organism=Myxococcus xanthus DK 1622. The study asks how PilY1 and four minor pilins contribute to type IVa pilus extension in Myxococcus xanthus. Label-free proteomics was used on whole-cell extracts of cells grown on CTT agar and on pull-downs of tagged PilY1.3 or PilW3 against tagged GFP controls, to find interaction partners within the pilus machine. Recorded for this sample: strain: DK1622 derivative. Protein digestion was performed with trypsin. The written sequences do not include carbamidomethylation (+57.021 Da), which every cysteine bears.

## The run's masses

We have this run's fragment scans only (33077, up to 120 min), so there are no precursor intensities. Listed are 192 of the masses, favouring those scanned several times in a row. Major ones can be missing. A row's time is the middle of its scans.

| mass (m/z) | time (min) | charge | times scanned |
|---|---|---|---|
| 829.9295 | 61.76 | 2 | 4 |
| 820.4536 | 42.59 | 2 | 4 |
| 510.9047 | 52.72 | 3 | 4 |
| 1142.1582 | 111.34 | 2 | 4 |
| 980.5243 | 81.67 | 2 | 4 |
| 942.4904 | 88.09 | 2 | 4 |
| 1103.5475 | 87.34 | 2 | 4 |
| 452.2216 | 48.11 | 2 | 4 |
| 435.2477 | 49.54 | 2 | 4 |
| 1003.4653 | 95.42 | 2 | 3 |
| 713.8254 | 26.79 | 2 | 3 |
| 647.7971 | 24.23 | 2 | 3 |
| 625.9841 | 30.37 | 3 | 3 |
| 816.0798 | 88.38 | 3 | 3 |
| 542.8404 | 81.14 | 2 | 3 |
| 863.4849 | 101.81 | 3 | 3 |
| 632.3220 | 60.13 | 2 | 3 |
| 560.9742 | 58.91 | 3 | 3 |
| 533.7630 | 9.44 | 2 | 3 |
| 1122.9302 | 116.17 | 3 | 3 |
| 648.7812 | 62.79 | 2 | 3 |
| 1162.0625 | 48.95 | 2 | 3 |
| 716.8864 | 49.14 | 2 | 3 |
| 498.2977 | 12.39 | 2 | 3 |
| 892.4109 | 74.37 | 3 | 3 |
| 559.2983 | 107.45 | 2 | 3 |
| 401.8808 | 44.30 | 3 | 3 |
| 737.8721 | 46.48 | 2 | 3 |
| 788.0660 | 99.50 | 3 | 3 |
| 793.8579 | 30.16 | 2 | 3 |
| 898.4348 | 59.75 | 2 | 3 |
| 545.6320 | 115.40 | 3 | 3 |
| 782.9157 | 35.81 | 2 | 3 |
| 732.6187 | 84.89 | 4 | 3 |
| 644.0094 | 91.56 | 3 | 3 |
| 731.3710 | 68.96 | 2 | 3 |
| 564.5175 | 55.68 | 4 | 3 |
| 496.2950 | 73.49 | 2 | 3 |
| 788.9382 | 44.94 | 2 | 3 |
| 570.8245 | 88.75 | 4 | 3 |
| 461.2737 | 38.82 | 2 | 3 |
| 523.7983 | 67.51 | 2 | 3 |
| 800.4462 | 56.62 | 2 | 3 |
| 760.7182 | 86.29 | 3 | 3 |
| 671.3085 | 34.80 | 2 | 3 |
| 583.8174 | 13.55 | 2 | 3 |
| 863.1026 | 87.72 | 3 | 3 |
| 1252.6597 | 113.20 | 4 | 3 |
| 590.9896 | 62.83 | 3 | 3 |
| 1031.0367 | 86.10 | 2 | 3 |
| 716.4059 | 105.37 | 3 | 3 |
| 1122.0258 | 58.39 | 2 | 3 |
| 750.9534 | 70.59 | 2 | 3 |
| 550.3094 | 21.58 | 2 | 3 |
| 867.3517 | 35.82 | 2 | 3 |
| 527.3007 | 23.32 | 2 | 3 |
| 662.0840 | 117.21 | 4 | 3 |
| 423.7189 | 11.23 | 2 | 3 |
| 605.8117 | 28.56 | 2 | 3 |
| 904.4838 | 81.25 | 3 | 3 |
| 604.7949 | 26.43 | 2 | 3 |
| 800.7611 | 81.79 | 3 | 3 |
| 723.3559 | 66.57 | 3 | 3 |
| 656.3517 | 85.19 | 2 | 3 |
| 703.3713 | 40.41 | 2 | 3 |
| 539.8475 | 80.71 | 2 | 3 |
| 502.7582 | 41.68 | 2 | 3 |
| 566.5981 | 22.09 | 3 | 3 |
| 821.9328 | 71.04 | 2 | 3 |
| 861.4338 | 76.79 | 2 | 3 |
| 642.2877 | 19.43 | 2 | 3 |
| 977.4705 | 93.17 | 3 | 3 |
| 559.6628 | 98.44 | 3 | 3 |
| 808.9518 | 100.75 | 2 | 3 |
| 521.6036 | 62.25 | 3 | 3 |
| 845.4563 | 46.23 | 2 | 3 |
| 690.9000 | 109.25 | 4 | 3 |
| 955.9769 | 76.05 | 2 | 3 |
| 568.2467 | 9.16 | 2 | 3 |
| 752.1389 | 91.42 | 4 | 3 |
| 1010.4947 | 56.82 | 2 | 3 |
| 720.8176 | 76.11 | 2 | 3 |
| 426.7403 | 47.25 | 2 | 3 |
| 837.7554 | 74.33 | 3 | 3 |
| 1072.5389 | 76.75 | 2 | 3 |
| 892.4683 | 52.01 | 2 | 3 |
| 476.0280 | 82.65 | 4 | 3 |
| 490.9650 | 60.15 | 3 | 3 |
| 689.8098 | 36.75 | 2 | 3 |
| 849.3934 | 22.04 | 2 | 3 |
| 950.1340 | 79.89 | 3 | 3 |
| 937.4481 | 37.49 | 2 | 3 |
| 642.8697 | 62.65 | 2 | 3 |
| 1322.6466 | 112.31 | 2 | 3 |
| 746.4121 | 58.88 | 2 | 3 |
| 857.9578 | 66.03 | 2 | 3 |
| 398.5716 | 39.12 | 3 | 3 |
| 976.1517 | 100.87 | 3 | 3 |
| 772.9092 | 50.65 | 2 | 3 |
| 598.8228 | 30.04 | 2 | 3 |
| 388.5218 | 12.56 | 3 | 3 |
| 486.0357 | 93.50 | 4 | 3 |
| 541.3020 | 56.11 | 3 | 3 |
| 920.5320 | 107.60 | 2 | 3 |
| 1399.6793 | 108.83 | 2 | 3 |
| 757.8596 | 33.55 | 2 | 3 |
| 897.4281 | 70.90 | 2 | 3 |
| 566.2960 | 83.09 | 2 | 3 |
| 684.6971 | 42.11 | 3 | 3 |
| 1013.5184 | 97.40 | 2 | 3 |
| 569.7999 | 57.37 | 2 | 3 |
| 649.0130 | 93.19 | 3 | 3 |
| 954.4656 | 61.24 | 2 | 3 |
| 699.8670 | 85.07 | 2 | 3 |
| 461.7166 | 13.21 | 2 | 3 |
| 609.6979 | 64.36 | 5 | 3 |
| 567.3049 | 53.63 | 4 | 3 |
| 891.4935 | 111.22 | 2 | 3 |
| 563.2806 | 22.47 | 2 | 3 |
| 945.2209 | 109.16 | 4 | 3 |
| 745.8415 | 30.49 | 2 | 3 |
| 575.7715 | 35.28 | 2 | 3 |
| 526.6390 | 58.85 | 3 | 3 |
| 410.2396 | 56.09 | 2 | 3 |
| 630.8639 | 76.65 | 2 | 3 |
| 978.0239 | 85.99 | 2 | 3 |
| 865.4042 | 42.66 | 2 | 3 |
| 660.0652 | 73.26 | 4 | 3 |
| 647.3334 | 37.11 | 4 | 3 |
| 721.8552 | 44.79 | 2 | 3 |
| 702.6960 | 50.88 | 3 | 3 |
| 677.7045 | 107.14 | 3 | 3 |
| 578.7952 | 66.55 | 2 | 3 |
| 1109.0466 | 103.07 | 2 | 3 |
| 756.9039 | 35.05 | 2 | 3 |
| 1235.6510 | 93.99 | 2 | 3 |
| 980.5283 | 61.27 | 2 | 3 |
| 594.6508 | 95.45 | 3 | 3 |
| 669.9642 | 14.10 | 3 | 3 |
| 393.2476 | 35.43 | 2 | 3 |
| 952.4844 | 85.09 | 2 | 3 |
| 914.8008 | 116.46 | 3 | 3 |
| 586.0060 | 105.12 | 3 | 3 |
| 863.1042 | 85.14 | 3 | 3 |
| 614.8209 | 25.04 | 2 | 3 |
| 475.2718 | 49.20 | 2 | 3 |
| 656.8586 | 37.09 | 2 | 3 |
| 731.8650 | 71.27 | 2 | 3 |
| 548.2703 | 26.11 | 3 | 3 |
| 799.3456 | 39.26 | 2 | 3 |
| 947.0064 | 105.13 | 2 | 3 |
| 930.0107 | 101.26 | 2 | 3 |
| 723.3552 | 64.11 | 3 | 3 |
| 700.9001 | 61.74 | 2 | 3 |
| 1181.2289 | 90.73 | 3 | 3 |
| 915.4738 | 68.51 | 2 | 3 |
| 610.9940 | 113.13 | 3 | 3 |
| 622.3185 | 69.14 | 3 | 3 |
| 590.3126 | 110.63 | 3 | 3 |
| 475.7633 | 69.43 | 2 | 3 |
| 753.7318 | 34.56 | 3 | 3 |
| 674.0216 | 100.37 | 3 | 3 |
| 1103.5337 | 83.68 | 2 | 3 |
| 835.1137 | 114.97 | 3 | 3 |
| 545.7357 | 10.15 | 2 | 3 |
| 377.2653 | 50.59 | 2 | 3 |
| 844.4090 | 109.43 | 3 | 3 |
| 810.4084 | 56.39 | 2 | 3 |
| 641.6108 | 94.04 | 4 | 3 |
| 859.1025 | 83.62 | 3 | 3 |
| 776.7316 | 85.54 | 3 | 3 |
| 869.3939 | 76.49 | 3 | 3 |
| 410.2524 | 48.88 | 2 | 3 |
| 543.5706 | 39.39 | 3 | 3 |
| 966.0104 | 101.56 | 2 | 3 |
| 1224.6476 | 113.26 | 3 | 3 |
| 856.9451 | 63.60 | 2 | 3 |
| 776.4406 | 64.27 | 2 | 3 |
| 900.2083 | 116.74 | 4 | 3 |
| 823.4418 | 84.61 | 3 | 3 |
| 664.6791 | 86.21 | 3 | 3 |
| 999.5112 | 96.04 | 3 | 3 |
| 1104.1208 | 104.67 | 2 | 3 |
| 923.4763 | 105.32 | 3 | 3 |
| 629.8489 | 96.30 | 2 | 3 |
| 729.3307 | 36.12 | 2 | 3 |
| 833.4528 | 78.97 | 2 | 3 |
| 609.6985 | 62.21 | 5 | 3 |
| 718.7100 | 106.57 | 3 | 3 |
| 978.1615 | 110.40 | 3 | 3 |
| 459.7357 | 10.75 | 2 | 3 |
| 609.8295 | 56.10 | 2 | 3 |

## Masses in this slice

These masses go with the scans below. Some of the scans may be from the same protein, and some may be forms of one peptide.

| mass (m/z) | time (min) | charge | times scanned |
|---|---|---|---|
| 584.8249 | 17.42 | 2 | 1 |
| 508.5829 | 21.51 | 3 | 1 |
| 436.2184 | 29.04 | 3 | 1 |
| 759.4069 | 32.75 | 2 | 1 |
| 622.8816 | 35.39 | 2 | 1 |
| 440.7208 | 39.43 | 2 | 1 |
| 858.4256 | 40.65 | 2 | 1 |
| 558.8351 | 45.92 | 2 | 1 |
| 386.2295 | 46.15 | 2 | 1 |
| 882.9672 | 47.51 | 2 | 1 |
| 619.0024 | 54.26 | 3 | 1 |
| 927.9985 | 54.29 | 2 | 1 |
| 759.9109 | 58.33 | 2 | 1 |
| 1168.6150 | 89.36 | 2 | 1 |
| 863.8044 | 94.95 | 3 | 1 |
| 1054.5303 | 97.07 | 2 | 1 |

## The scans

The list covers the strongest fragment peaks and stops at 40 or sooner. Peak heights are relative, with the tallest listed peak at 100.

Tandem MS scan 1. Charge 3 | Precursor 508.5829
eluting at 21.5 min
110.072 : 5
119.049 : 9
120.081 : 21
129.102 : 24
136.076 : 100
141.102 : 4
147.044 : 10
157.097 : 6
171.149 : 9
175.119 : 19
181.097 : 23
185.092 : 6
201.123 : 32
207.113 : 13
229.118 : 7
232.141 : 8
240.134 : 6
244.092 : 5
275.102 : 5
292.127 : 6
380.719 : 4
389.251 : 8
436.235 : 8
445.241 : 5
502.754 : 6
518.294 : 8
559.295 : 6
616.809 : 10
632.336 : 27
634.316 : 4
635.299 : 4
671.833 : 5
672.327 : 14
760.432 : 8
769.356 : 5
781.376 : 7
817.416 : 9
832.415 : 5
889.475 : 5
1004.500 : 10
Best candidate: YQDIDEKNETLR
Probability correct: 0.99
From: Fic family protein (MXAN_2985, Q1D829)
Ion assignments:
110.072 : 5 "unassigned"
119.049 : 9 "unassigned"
120.081 : 21 "unassigned"
129.102 : 24 "unassigned"
136.076 : 100 "immonium Y"
141.102 : 4 "unassigned"
147.044 : 10 "unassigned"
157.097 : 6 "unassigned"
171.149 : 9 "unassigned"
175.119 : 19 "y1"
181.097 : 23 "unassigned"
185.092 : 6 "unassigned"
201.123 : 32 "internal DI-CO"
207.113 : 13 "unassigned"
229.118 : 7 "internal DI"
232.141 : 8 "unassigned"
240.134 : 6 "unassigned"
244.092 : 5 "internal QD"
275.102 : 5 "b2-NH3"
292.127 : 6 "b2"
380.719 : 4 "y6^2"
389.251 : 8 "y3"
436.235 : 8 "y7-H2O^2"
445.241 : 5 "y7^2"
502.754 : 6 "y8^2"
518.294 : 8 "y4"
559.295 : 6 "y9^2"
616.809 : 10 "y10^2"
632.336 : 27 "y5"
634.316 : 4 "unassigned"
635.299 : 4 "unassigned"
671.833 : 5 "y11-H2O^2"
672.327 : 14 "y11-NH3^2"
760.432 : 8 "y6"
769.356 : 5 "unassigned"
781.376 : 7 "unassigned"
817.416 : 9 "unassigned"
832.415 : 5 "unassigned"
889.475 : 5 "y7"
1004.500 : 10 "y8"

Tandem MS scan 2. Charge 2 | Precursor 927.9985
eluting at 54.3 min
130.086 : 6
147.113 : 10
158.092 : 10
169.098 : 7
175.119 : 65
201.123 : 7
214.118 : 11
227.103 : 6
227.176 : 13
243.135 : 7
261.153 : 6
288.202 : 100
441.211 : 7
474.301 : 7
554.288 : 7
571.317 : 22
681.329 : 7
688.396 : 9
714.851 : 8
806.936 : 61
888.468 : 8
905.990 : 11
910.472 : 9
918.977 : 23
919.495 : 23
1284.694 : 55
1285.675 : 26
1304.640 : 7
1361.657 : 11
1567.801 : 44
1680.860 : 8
Best candidate: LEATRPLGEAETAVELR
Probability correct: 0.90
From: PDZ domain protein (MXAN_6725, Q1CXN1)
Ion assignments:
130.086 : 6 "unassigned"
147.113 : 10 "unassigned"
158.092 : 10 "y1-NH3"
169.098 : 7 "unassigned"
175.119 : 65 "y1"
201.123 : 7 "unassigned"
214.118 : 11 "unassigned"
227.103 : 6 "unassigned"
227.176 : 13 "unassigned"
243.135 : 7 "b2"
261.153 : 6 "unassigned"
288.202 : 100 "y2"
441.211 : 7 "unassigned"
474.301 : 7 "unassigned"
554.288 : 7 "b5-NH3"
571.317 : 22 "b5"
681.329 : 7 "unassigned"
688.396 : 9 "y6"
714.851 : 8 "unassigned"
806.936 : 61 "y15^2"
888.468 : 8 "y8"
905.990 : 11 "unassigned"
910.472 : 9 "unassigned"
918.977 : 23 "parent-H2O^2"
919.495 : 23 "parent-NH3^2"
1284.694 : 55 "y12"
1285.675 : 26 "unassigned"
1304.640 : 7 "unassigned"
1361.657 : 11 "unassigned"
1567.801 : 44 "b15"
1680.860 : 8 "b16"

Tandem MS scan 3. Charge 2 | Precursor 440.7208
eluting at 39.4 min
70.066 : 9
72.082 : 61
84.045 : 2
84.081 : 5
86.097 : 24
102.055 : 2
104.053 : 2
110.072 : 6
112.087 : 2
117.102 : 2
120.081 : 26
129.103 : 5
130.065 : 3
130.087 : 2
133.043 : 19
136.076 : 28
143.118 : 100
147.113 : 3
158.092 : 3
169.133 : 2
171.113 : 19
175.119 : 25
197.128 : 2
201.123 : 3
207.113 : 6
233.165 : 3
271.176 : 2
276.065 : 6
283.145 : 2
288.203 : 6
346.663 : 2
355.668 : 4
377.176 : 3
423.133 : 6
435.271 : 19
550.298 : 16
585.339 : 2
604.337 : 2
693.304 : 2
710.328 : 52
Best candidate: AVCDFIR
Probability correct: 0.99
From: Fic family protein (MXAN_2985, Q1D829)
Ion assignments:
70.066 : 9 "unassigned"
72.082 : 61 "immonium V"
84.045 : 2 "unassigned"
84.081 : 5 "unassigned"
86.097 : 24 "immonium L/I"
102.055 : 2 "unassigned"
104.053 : 2 "unassigned"
110.072 : 6 "unassigned"
112.087 : 2 "immonium R-NH3"
117.102 : 2 "unassigned"
120.081 : 26 "immonium F"
129.103 : 5 "unassigned"
130.065 : 3 "unassigned"
130.087 : 2 "unassigned"
133.043 : 19 "immonium C(cam)"
136.076 : 28 "unassigned"
143.118 : 100 "a2"
147.113 : 3 "unassigned"
158.092 : 3 "y1-NH3"
169.133 : 2 "unassigned"
171.113 : 19 "b2"
175.119 : 25 "y1"
197.128 : 2 "unassigned"
201.123 : 3 "unassigned"
207.113 : 6 "unassigned"
233.165 : 3 "unassigned"
271.176 : 2 "y2-NH3"
276.065 : 6 "internal CD"
283.145 : 2 "unassigned"
288.203 : 6 "y2"
346.663 : 2 "y5-H2O^2"
355.668 : 4 "y5^2"
377.176 : 3 "unassigned"
423.133 : 6 "internal CDF"
435.271 : 19 "y3"
550.298 : 16 "y4"
585.339 : 2 "unassigned"
604.337 : 2 "unassigned"
693.304 : 2 "y5-NH3"
710.328 : 52 "y5"

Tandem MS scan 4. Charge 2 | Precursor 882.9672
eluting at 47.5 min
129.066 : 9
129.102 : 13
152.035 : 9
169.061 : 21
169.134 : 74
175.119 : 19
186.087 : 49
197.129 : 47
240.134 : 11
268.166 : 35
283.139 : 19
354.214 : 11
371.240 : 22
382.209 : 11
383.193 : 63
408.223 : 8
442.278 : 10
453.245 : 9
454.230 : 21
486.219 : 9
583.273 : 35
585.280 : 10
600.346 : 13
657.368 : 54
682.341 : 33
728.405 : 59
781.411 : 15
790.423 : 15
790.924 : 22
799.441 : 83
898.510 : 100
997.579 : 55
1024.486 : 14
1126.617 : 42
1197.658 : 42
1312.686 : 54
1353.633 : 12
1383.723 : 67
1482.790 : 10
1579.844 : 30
Best candidate: GQPVADAEVVAAGGTAPVR
Probability correct: 0.99
From: PDZ domain protein (MXAN_6725, Q1CXN1)
Ion assignments:
129.066 : 9 "internal AG"
129.102 : 13 "unassigned"
152.035 : 9 "unassigned"
169.061 : 21 "b2-NH3"
169.134 : 74 "internal PV-CO"
175.119 : 19 "y1"
186.087 : 49 "b2"
197.129 : 47 "internal PV"
240.134 : 11 "unassigned"
268.166 : 35 "internal PVA"
283.139 : 19 "b3"
354.214 : 11 "y3-NH3"
371.240 : 22 "y3"
382.209 : 11 "b4"
383.193 : 63 "internal PVAD"
408.223 : 8 "unassigned"
442.278 : 10 "y4"
453.245 : 9 "b5"
454.230 : 21 "internal PVADA"
486.219 : 9 "unassigned"
583.273 : 35 "internal PVADAE"
585.280 : 10 "unassigned"
600.346 : 13 "y6"
657.368 : 54 "y7"
682.341 : 33 "unassigned"
728.405 : 59 "y8"
781.411 : 15 "unassigned"
790.423 : 15 "y17^2"
790.924 : 22 "y17^2 13C"
799.441 : 83 "y9"
898.510 : 100 "y10"
997.579 : 55 "y11"
1024.486 : 14 "unassigned"
1126.617 : 42 "y12"
1197.658 : 42 "y13"
1312.686 : 54 "y14"
1353.633 : 12 "unassigned"
1383.723 : 67 "y15"
1482.790 : 10 "y16"
1579.844 : 30 "y17"

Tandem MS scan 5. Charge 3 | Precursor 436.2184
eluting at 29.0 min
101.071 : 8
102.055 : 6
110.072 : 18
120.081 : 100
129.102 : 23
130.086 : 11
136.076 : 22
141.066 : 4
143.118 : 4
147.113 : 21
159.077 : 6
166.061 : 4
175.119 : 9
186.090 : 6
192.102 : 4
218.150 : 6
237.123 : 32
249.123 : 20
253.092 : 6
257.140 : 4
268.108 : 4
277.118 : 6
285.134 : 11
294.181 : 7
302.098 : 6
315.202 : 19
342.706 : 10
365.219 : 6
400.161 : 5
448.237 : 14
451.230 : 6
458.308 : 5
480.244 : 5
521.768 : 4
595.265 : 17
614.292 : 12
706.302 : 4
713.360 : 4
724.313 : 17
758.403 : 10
Best candidate: TYFHDISQPAK
Probability correct: 0.99
From: Fic family protein (MXAN_2985, Q1D829)
Ion assignments:
101.071 : 8 "immonium Q"
102.055 : 6 "unassigned"
110.072 : 18 "immonium H"
120.081 : 100 "immonium F"
129.102 : 23 "y1-H2O"
130.086 : 11 "y1-NH3"
136.076 : 22 "immonium Y"
141.066 : 4 "unassigned"
143.118 : 4 "unassigned"
147.113 : 21 "y1"
159.077 : 6 "unassigned"
166.061 : 4 "unassigned"
175.119 : 9 "unassigned"
186.090 : 6 "unassigned"
192.102 : 4 "unassigned"
218.150 : 6 "y2"
237.123 : 32 "a2"
249.123 : 20 "unassigned"
253.092 : 6 "internal HD"
257.140 : 4 "y5-NH3^2"
268.108 : 4 "unassigned"
277.118 : 6 "unassigned"
285.134 : 11 "internal FH"
294.181 : 7 "unassigned"
302.098 : 6 "unassigned"
315.202 : 19 "y3"
342.706 : 10 "unassigned"
365.219 : 6 "unassigned"
400.161 : 5 "internal FHD"
448.237 : 14 "y8^2"
451.230 : 6 "unassigned"
458.308 : 5 "unassigned"
480.244 : 5 "unassigned"
521.768 : 4 "y9^2"
595.265 : 17 "unassigned"
614.292 : 12 "unassigned"
706.302 : 4 "unassigned"
713.360 : 4 "unassigned"
724.313 : 17 "unassigned"
758.403 : 10 "y7"

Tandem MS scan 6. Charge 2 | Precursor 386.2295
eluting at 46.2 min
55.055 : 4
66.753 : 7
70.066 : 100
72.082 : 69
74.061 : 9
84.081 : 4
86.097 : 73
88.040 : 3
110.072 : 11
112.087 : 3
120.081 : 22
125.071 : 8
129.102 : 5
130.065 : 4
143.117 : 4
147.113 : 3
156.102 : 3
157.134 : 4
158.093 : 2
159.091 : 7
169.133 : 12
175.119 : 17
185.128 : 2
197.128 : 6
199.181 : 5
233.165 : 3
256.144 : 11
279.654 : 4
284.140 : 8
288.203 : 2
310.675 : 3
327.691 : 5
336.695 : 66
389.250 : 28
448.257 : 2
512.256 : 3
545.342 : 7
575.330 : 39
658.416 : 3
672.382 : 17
Best candidate: VPGLVMR
Probability correct: 0.70
From: Ribosomal protein uS12 methylthiotransferase RimO (rimO, Q1DC90), if the peptide is right
Ion assignments:
55.055 : 4 "unassigned"
66.753 : 7 "unassigned"
70.066 : 100 "immonium P"
72.082 : 69 "immonium V"
74.061 : 9 "unassigned"
84.081 : 4 "unassigned"
86.097 : 73 "immonium L/I"
88.040 : 3 "unassigned"
110.072 : 11 "unassigned"
112.087 : 3 "immonium R-NH3"
120.081 : 22 "unassigned"
125.071 : 8 "unassigned"
129.102 : 5 "unassigned"
130.065 : 4 "unassigned"
143.117 : 4 "unassigned"
147.113 : 3 "unassigned"
156.102 : 3 "unassigned"
157.134 : 4 "unassigned"
158.093 : 2 "y1-NH3"
159.091 : 7 "unassigned"
169.133 : 12 "a2"
175.119 : 17 "y1"
185.128 : 2 "unassigned"
197.128 : 6 "b2"
199.181 : 5 "unassigned"
233.165 : 3 "unassigned"
256.144 : 11 "unassigned"
279.654 : 4 "y5-NH3^2"
284.140 : 8 "unassigned"
288.203 : 2 "unassigned"
310.675 : 3 "unassigned"
327.691 : 5 "unassigned"
336.695 : 66 "y6^2"
389.250 : 28 "unassigned"
448.257 : 2 "unassigned"
512.256 : 3 "unassigned"
545.342 : 7 "unassigned"
575.330 : 39 "y5"
658.416 : 3 "unassigned"
672.382 : 17 "y6"

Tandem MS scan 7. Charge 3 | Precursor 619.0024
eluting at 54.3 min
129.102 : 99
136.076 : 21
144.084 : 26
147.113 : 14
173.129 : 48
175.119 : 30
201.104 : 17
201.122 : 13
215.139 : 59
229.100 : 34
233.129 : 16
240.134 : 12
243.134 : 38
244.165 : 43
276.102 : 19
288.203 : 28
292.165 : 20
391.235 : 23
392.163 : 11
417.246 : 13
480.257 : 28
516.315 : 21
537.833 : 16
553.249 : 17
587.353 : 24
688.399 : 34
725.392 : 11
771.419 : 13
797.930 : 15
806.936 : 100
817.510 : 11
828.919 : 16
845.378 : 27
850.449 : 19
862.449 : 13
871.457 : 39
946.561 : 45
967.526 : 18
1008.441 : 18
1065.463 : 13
Same neutral mass as scan 2, in a different charge state and at about the same time. The peaks in common include that scan's b2, y1, y2, y6 and y15^2.
Best candidate: LEATRPLGEAETAVELR
Probability correct: 0.99
From: PDZ domain protein (MXAN_6725, Q1CXN1)
Ion assignments:
129.102 : 99 "unassigned"
136.076 : 21 "unassigned"
144.084 : 26 "unassigned"
147.113 : 14 "unassigned"
173.129 : 48 "unassigned"
175.119 : 30 "y1"
201.104 : 17 "unassigned"
201.122 : 13 "unassigned"
215.139 : 59 "a2"
229.100 : 34 "unassigned"
233.129 : 16 "unassigned"
240.134 : 12 "unassigned"
243.134 : 38 "b2"
244.165 : 43 "unassigned"
276.102 : 19 "unassigned"
288.203 : 28 "y2"
292.165 : 20 "unassigned"
391.235 : 23 "b7^2"
392.163 : 11 "unassigned"
417.246 : 13 "y3"
480.257 : 28 "unassigned"
516.315 : 21 "y4"
537.833 : 16 "unassigned"
553.249 : 17 "unassigned"
587.353 : 24 "y5"
688.399 : 34 "y6"
725.392 : 11 "unassigned"
771.419 : 13 "y14^2"
797.930 : 15 "y15-H2O^2"
806.936 : 100 "y15^2"
817.510 : 11 "unassigned"
828.919 : 16 "unassigned"
845.378 : 27 "unassigned"
850.449 : 19 "unassigned"
862.449 : 13 "y16-H2O^2"
871.457 : 39 "y16^2"
946.561 : 45 "unassigned"
967.526 : 18 "b9"
1008.441 : 18 "unassigned"
1065.463 : 13 "unassigned"

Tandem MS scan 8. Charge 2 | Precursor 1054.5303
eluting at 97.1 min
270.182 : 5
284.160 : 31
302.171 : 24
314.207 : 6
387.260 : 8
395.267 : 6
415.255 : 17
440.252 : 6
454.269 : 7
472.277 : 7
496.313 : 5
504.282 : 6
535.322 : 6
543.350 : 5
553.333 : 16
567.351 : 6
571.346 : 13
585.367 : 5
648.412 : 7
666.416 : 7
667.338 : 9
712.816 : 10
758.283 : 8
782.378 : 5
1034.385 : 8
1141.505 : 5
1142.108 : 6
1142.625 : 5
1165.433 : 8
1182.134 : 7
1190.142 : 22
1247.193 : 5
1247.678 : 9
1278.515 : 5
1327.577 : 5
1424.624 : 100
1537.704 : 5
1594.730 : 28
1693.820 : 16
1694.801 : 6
Best candidate: TSLIVGLPGETEEDFEMLK
Probability correct: 0.99
From: Ribosomal protein uS12 methylthiotransferase RimO (rimO, Q1DC90)
Ion assignments:
270.182 : 5 "internal IVG"
284.160 : 31 "b3-H2O"
302.171 : 24 "b3"
314.207 : 6 "internal SLI"
387.260 : 8 "a4"
395.267 : 6 "unassigned"
415.255 : 17 "b4"
440.252 : 6 "unassigned"
454.269 : 7 "unassigned"
472.277 : 7 "unassigned"
496.313 : 5 "b5-H2O"
504.282 : 6 "unassigned"
535.322 : 6 "unassigned"
543.350 : 5 "a6"
553.333 : 16 "b6-H2O"
567.351 : 6 "unassigned"
571.346 : 13 "b6"
585.367 : 5 "unassigned"
648.412 : 7 "unassigned"
666.416 : 7 "b7-H2O"
667.338 : 9 "y5"
712.816 : 10 "y12^2"
758.283 : 8 "unassigned"
782.378 : 5 "y6"
1034.385 : 8 "unassigned"
1141.505 : 5 "y9"
1142.108 : 6 "unassigned"
1142.625 : 5 "unassigned"
1165.433 : 8 "unassigned"
1182.134 : 7 "unassigned"
1190.142 : 22 "unassigned"
1247.193 : 5 "unassigned"
1247.678 : 9 "unassigned"
1278.515 : 5 "unassigned"
1327.577 : 5 "y11"
1424.624 : 100 "y12"
1537.704 : 5 "y13"
1594.730 : 28 "y14"
1693.820 : 16 "y15"
1694.801 : 6 "unassigned"

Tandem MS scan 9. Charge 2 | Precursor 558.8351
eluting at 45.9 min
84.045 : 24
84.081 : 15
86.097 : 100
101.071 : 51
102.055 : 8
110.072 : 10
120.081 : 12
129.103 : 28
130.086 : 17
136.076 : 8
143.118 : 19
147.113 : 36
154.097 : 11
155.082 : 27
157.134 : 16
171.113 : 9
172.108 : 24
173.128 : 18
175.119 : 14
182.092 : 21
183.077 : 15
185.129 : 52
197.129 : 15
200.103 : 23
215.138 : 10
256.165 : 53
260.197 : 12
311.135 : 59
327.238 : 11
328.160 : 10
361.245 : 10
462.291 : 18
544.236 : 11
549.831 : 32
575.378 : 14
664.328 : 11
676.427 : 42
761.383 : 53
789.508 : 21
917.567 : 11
Best candidate: QAQITLTTIK
Probability correct: 0.99
From: Fic family protein (MXAN_2985, Q1D829)
Ion assignments:
84.045 : 24 "immonium Q-NH3"
84.081 : 15 "immonium K-NH3"
86.097 : 100 "immonium L/I"
101.071 : 51 "a1"
102.055 : 8 "unassigned"
110.072 : 10 "unassigned"
120.081 : 12 "unassigned"
129.103 : 28 "y1-H2O"
130.086 : 17 "y1-NH3"
136.076 : 8 "unassigned"
143.118 : 19 "unassigned"
147.113 : 36 "y1"
154.097 : 11 "unassigned"
155.082 : 27 "unassigned"
157.134 : 16 "unassigned"
171.113 : 9 "unassigned"
172.108 : 24 "a2"
173.128 : 18 "unassigned"
175.119 : 14 "unassigned"
182.092 : 21 "b2-H2O"
183.077 : 15 "b2-NH3"
185.129 : 52 "unassigned"
197.129 : 15 "internal IT-H2O"
200.103 : 23 "b2"
215.138 : 10 "internal IT"
256.165 : 53 "unassigned"
260.197 : 12 "y2"
311.135 : 59 "b3-NH3"
327.238 : 11 "unassigned"
328.160 : 10 "b3"
361.245 : 10 "y3"
462.291 : 18 "y4"
544.236 : 11 "unassigned"
549.831 : 32 "parent-H2O^2"
575.378 : 14 "y5"
664.328 : 11 "unassigned"
676.427 : 42 "y6"
761.383 : 53 "unassigned"
789.508 : 21 "y7"
917.567 : 11 "y8"

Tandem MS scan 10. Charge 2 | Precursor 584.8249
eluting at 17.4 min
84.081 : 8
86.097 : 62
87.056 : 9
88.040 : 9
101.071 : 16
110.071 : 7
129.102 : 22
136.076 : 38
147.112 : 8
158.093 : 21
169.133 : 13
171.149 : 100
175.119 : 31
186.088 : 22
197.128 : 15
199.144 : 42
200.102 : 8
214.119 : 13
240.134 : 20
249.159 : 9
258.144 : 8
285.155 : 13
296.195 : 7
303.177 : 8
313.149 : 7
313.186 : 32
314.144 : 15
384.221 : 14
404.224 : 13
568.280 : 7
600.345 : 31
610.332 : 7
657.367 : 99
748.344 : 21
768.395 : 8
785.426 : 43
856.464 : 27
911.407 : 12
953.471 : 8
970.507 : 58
Best candidate: VVNAQGPVTGAR
Probability correct: 0.99
From: PDZ domain protein (MXAN_6725, Q1CXN1)
Ion assignments:
84.081 : 8 "unassigned"
86.097 : 62 "unassigned"
87.056 : 9 "immonium N"
88.040 : 9 "unassigned"
101.071 : 16 "immonium Q"
110.071 : 7 "unassigned"
129.102 : 22 "unassigned"
136.076 : 38 "unassigned"
147.112 : 8 "unassigned"
158.093 : 21 "y1-NH3"
169.133 : 13 "internal PV-CO"
171.149 : 100 "a2"
175.119 : 31 "y1"
186.088 : 22 "internal NA"
197.128 : 15 "internal PV"
199.144 : 42 "b2"
200.102 : 8 "internal AQ"
214.119 : 13 "internal VN"
240.134 : 20 "internal VTG-H2O"
249.159 : 9 "unassigned"
258.144 : 8 "internal VTG"
285.155 : 13 "internal VNA"
296.195 : 7 "unassigned"
303.177 : 8 "y3"
313.149 : 7 "unassigned"
313.186 : 32 "b3"
314.144 : 15 "internal NAQ"
384.221 : 14 "b4"
404.224 : 13 "y4"
568.280 : 7 "unassigned"
600.345 : 31 "y6"
610.332 : 7 "unassigned"
657.367 : 99 "y7"
748.344 : 21 "unassigned"
768.395 : 8 "y8-NH3"
785.426 : 43 "y8"
856.464 : 27 "y9"
911.407 : 12 "unassigned"
953.471 : 8 "y10-NH3"
970.507 : 58 "y10"

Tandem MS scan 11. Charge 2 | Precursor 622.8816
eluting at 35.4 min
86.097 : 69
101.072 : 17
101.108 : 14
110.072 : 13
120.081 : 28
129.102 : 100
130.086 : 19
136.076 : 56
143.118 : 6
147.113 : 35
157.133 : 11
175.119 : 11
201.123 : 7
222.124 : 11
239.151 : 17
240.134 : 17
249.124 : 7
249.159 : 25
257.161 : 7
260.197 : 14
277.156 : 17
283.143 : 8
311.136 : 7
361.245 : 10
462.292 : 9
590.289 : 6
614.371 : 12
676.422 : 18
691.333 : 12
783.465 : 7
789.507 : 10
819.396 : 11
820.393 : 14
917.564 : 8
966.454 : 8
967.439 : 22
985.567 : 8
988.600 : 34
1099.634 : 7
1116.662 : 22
Relative to scan 9, this peptide measures about 128.09 Da heavier. Shared peaks include scan 9's y1, y2, y3, y4, y6, y7 and y8.
Best candidate: KQAQITLTTIK
Probability correct: 0.99
From: Fic family protein (MXAN_2985, Q1D829)
Ion assignments:
86.097 : 69 "immonium L/I"
101.072 : 17 "immonium Q"
101.108 : 14 "a1"
110.072 : 13 "unassigned"
120.081 : 28 "unassigned"
129.102 : 100 "y1-H2O"
130.086 : 19 "y1-NH3"
136.076 : 56 "unassigned"
143.118 : 6 "unassigned"
147.113 : 35 "y1"
157.133 : 11 "unassigned"
175.119 : 11 "unassigned"
201.123 : 7 "unassigned"
222.124 : 11 "unassigned"
239.151 : 17 "b2-H2O"
240.134 : 17 "b2-NH3"
249.124 : 7 "unassigned"
249.159 : 25 "unassigned"
257.161 : 7 "b2"
260.197 : 14 "y2"
277.156 : 17 "unassigned"
283.143 : 8 "unassigned"
311.136 : 7 "unassigned"
361.245 : 10 "y3"
462.292 : 9 "y4"
590.289 : 6 "unassigned"
614.371 : 12 "parent-NH3^2"
676.422 : 18 "y6"
691.333 : 12 "unassigned"
783.465 : 7 "b7"
789.507 : 10 "y7"
819.396 : 11 "unassigned"
820.393 : 14 "unassigned"
917.564 : 8 "y8"
966.454 : 8 "unassigned"
967.439 : 22 "unassigned"
985.567 : 8 "b9"
988.600 : 34 "y9"
1099.634 : 7 "y10-NH3"
1116.662 : 22 "y10"

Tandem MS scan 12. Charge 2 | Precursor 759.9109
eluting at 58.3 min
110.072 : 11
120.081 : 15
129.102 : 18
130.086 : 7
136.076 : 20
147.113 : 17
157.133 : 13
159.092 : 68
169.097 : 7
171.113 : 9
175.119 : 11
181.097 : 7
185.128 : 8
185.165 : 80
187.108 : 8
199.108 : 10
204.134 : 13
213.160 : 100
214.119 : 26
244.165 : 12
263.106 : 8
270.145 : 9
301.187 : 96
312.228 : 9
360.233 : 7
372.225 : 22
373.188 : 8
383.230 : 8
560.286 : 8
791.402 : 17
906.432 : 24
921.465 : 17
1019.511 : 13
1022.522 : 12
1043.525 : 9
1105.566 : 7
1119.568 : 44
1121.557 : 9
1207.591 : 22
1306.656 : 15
Best candidate: IVVSTLDGTNFAPGK
Probability correct: 0.99
From: Peptidase, M28E family (MXAN_2760, Q1D8P6)
Ion assignments:
110.072 : 11 "unassigned"
120.081 : 15 "immonium F"
129.102 : 18 "y1-H2O"
130.086 : 7 "y1-NH3"
136.076 : 20 "unassigned"
147.113 : 17 "y1"
157.133 : 13 "unassigned"
159.092 : 68 "unassigned"
169.097 : 7 "internal AP"
171.113 : 9 "unassigned"
175.119 : 11 "unassigned"
181.097 : 7 "unassigned"
185.128 : 8 "unassigned"
185.165 : 80 "a2"
187.108 : 8 "y2-NH3"
199.108 : 10 "unassigned"
204.134 : 13 "y2"
213.160 : 100 "b2"
214.119 : 26 "unassigned"
244.165 : 12 "unassigned"
263.106 : 8 "unassigned"
270.145 : 9 "unassigned"
301.187 : 96 "y3"
312.228 : 9 "b3"
360.233 : 7 "unassigned"
372.225 : 22 "y4"
373.188 : 8 "internal FAPG"
383.230 : 8 "unassigned"
560.286 : 8 "unassigned"
791.402 : 17 "y8"
906.432 : 24 "y9"
921.465 : 17 "unassigned"
1019.511 : 13 "y10"
1022.522 : 12 "unassigned"
1043.525 : 9 "unassigned"
1105.566 : 7 "unassigned"
1119.568 : 44 "unassigned"
1121.557 : 9 "unassigned"
1207.591 : 22 "y12"
1306.656 : 15 "y13"

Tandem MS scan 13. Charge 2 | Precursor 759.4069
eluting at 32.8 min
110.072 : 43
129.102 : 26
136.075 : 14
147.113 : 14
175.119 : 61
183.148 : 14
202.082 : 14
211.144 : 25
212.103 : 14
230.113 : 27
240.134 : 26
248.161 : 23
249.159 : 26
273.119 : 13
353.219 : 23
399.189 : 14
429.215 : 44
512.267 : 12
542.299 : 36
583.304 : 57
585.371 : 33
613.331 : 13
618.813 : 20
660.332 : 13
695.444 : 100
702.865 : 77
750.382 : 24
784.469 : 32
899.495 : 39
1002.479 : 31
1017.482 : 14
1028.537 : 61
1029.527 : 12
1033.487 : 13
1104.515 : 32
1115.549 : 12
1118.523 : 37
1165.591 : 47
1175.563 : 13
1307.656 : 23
Best candidate: LPAAHEDQAPLTVR
Probability correct: 0.99
From: PDZ domain protein (MXAN_6725, Q1CXN1)
Ion assignments:
110.072 : 43 "immonium H"
129.102 : 26 "unassigned"
136.075 : 14 "unassigned"
147.113 : 14 "unassigned"
175.119 : 61 "y1"
183.148 : 14 "a2"
202.082 : 14 "unassigned"
211.144 : 25 "b2"
212.103 : 14 "unassigned"
230.113 : 27 "unassigned"
240.134 : 26 "internal PAA"
248.161 : 23 "unassigned"
249.159 : 26 "unassigned"
273.119 : 13 "unassigned"
353.219 : 23 "b4"
399.189 : 14 "unassigned"
429.215 : 44 "unassigned"
512.267 : 12 "unassigned"
542.299 : 36 "unassigned"
583.304 : 57 "y10^2"
585.371 : 33 "y5"
613.331 : 13 "unassigned"
618.813 : 20 "unassigned"
660.332 : 13 "unassigned"
695.444 : 100 "unassigned"
702.865 : 77 "y13^2"
750.382 : 24 "unassigned"
784.469 : 32 "y7"
899.495 : 39 "y8"
1002.479 : 31 "unassigned"
1017.482 : 14 "unassigned"
1028.537 : 61 "y9"
1029.527 : 12 "unassigned"
1033.487 : 13 "unassigned"
1104.515 : 32 "unassigned"
1115.549 : 12 "unassigned"
1118.523 : 37 "unassigned"
1165.591 : 47 "y10"
1175.563 : 13 "unassigned"
1307.656 : 23 "unassigned"
Probably mixed in: SGGAQTDLELEGEGR [z=2] - b3 = 202.082 | b4 = 273.119 | y6 = 660.332 | y9 = 1017.482

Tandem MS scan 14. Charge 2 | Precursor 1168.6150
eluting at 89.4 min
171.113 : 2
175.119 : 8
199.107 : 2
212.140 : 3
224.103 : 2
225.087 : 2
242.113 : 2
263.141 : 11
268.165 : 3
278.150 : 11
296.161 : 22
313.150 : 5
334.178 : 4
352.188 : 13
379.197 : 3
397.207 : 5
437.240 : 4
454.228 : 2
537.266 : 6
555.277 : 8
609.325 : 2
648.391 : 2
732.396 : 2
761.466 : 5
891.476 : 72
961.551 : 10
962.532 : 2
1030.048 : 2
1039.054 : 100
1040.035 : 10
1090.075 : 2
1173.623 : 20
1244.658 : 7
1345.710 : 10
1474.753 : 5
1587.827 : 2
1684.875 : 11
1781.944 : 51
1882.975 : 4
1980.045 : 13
Best candidate: ASTPPTPPLETAPDAELGAFVVR
Probability correct: 0.99
From: PDZ domain protein (MXAN_6725, Q1CXN1)
Ion assignments:
171.113 : 2 "internal LG"
175.119 : 8 "y1"
199.107 : 2 "internal TP"
212.140 : 3 "unassigned"
224.103 : 2 "unassigned"
225.087 : 2 "unassigned"
242.113 : 2 "b3-H2O"
263.141 : 11 "unassigned"
268.165 : 3 "unassigned"
278.150 : 11 "internal TPP-H2O"
296.161 : 22 "internal TPP"
313.150 : 5 "unassigned"
334.178 : 4 "unassigned"
352.188 : 13 "unassigned"
379.197 : 3 "unassigned"
397.207 : 5 "internal TPPT"
437.240 : 4 "internal PPLE"
454.228 : 2 "b5"
537.266 : 6 "b6-H2O"
555.277 : 8 "b6"
609.325 : 2 "internal PPLETA"
648.391 : 2 "y6"
732.396 : 2 "unassigned"
761.466 : 5 "y7"
891.476 : 72 "y17^2"
961.551 : 10 "y9"
962.532 : 2 "unassigned"
1030.048 : 2 "y20-H2O^2"
1039.054 : 100 "y20^2"
1040.035 : 10 "unassigned"
1090.075 : 2 "unassigned"
1173.623 : 20 "y11"
1244.658 : 7 "y12"
1345.710 : 10 "y13"
1474.753 : 5 "y14"
1587.827 : 2 "y15"
1684.875 : 11 "y16"
1781.944 : 51 "y17"
1882.975 : 4 "y18"
1980.045 : 13 "y19"

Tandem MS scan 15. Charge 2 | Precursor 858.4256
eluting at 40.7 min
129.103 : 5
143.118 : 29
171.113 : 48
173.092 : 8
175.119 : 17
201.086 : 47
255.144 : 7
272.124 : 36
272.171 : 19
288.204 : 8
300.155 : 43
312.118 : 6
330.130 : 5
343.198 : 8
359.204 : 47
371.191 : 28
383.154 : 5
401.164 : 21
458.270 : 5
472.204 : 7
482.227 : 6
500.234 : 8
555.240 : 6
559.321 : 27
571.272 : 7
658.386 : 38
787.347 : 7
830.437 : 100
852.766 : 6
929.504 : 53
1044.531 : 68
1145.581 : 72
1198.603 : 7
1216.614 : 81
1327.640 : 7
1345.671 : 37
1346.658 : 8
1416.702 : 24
Best candidate: VAEAEATDVGDVTVSPR
Probability correct: 0.99
From: PDZ domain protein (MXAN_6725, Q1CXN1)
Ion assignments:
129.103 : 5 "unassigned"
143.118 : 29 "a2"
171.113 : 48 "b2"
173.092 : 8 "internal AT"
175.119 : 17 "y1"
201.086 : 47 "internal AE"
255.144 : 7 "y2-NH3"
272.124 : 36 "internal AEA"
272.171 : 19 "y2"
288.204 : 8 "unassigned"
300.155 : 43 "b3"
312.118 : 6 "internal EAE-H2O"
330.130 : 5 "internal EAE"
343.198 : 8 "a4"
359.204 : 47 "y3"
371.191 : 28 "b4"
383.154 : 5 "unassigned"
401.164 : 21 "internal AEAE"
458.270 : 5 "y4"
472.204 : 7 "unassigned"
482.227 : 6 "b5-H2O"
500.234 : 8 "b5"
555.240 : 6 "unassigned"
559.321 : 27 "y5"
571.272 : 7 "b6"
658.386 : 38 "y6"
787.347 : 7 "b8"
830.437 : 100 "y8"
852.766 : 6 "unassigned"
929.504 : 53 "y9"
1044.531 : 68 "y10"
1145.581 : 72 "y11"
1198.603 : 7 "y12-H2O"
1216.614 : 81 "y12"
1327.640 : 7 "y13-H2O"
1345.671 : 37 "y13"
1346.658 : 8 "unassigned"
1416.702 : 24 "y14"

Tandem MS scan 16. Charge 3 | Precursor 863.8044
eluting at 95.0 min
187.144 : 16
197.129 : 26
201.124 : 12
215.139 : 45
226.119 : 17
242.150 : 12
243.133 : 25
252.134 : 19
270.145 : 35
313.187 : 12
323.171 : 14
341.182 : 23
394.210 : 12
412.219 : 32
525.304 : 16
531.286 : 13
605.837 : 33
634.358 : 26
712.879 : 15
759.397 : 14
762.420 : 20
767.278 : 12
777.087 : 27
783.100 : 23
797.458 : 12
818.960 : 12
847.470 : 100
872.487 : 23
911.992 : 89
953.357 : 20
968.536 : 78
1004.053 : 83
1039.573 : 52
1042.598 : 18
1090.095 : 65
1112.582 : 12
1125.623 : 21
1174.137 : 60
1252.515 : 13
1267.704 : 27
Best candidate: LEPATAALEGLVVDAEGRPLGGAQVR
Probability correct: 0.99
From: PDZ domain protein (MXAN_6725, Q1CXN1)
Ion assignments:
187.144 : 16 "unassigned"
197.129 : 26 "unassigned"
201.124 : 12 "unassigned"
215.139 : 45 "a2"
226.119 : 17 "unassigned"
242.150 : 12 "unassigned"
243.133 : 25 "b2"
252.134 : 19 "internal PAT-H2O"
270.145 : 35 "internal PAT"
313.187 : 12 "unassigned"
323.171 : 14 "unassigned"
341.182 : 23 "internal PATA"
394.210 : 12 "unassigned"
412.219 : 32 "internal PATAA"
525.304 : 16 "internal PATAAL"
531.286 : 13 "unassigned"
605.837 : 33 "y12^2"
634.358 : 26 "unassigned"
712.879 : 15 "y14^2"
759.397 : 14 "unassigned"
762.420 : 20 "y15^2"
767.278 : 12 "unassigned"
777.087 : 27 "unassigned"
783.100 : 23 "y24^3"
797.458 : 12 "y8"
818.960 : 12 "y16^2"
847.470 : 100 "y17^2"
872.487 : 23 "unassigned"
911.992 : 89 "y18^2"
953.357 : 20 "unassigned"
968.536 : 78 "y19^2"
1004.053 : 83 "y20^2"
1039.573 : 52 "y21^2"
1042.598 : 18 "unassigned"
1090.095 : 65 "y22^2"
1112.582 : 12 "unassigned"
1125.623 : 21 "y23^2"
1174.137 : 60 "y24^2"
1252.515 : 13 "unassigned"
1267.704 : 27 "unassigned"

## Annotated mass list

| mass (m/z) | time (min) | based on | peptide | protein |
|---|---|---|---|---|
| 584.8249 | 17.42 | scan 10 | VVNAQGPVTGAR | PDZ domain protein (Q1CXN1) |
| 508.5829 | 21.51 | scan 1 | YQDIDEKNETLR | Fic family protein (Q1D829) |
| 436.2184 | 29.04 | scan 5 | TYFHDISQPAK | Fic family protein (Q1D829) |
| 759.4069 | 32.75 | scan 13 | LPAAHEDQAPLTVR | PDZ domain protein (Q1CXN1) |
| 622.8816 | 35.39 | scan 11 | KQAQITLTTIK | Fic family protein (Q1D829) |
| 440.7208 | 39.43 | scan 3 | AVCDFIR | Fic family protein (Q1D829) |
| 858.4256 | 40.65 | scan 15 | VAEAEATDVGDVTVSPR | PDZ domain protein (Q1CXN1) |
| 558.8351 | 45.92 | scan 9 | QAQITLTTIK | Fic family protein (Q1D829) |
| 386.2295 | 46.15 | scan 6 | VPGLVMR (uncertain) | rimO, if the peptide is right |
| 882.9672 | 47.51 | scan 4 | GQPVADAEVVAAGGTAPVR | PDZ domain protein (Q1CXN1) |
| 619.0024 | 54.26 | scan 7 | LEATRPLGEAETAVELR | PDZ domain protein (Q1CXN1) |
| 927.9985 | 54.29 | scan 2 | LEATRPLGEAETAVELR | PDZ domain protein (Q1CXN1) |
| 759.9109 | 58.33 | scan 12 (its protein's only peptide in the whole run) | IVVSTLDGTNFAPGK | Peptidase, M28E family (Q1D8P6) (rests on one peptide) |
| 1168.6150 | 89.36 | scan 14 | ASTPPTPPLETAPDAELGAFVVR | PDZ domain protein (Q1CXN1) |
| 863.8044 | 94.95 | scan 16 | LEPATAALEGLVVDAEGRPLGGAQVR | PDZ domain protein (Q1CXN1) |
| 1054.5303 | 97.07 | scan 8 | TSLIVGLPGETEEDFEMLK | rimO |

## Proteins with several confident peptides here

- Scans 1, 3, 5, 9 and 11: 5 peptides of Fic family protein (MXAN_2985, Q1D829). These scans cover residues 44-55, 122-128, 136-146 and 194-204 of its 319 residues.
- Scans 2, 4, 7, 10, 13, 14, 15 and 16: 7 peptides of PDZ domain protein (MXAN_6725, Q1CXN1). These scans cover residues 55-89, 143-159, 271-289, 424-449, 671-684 and 848-864 of its 949 residues.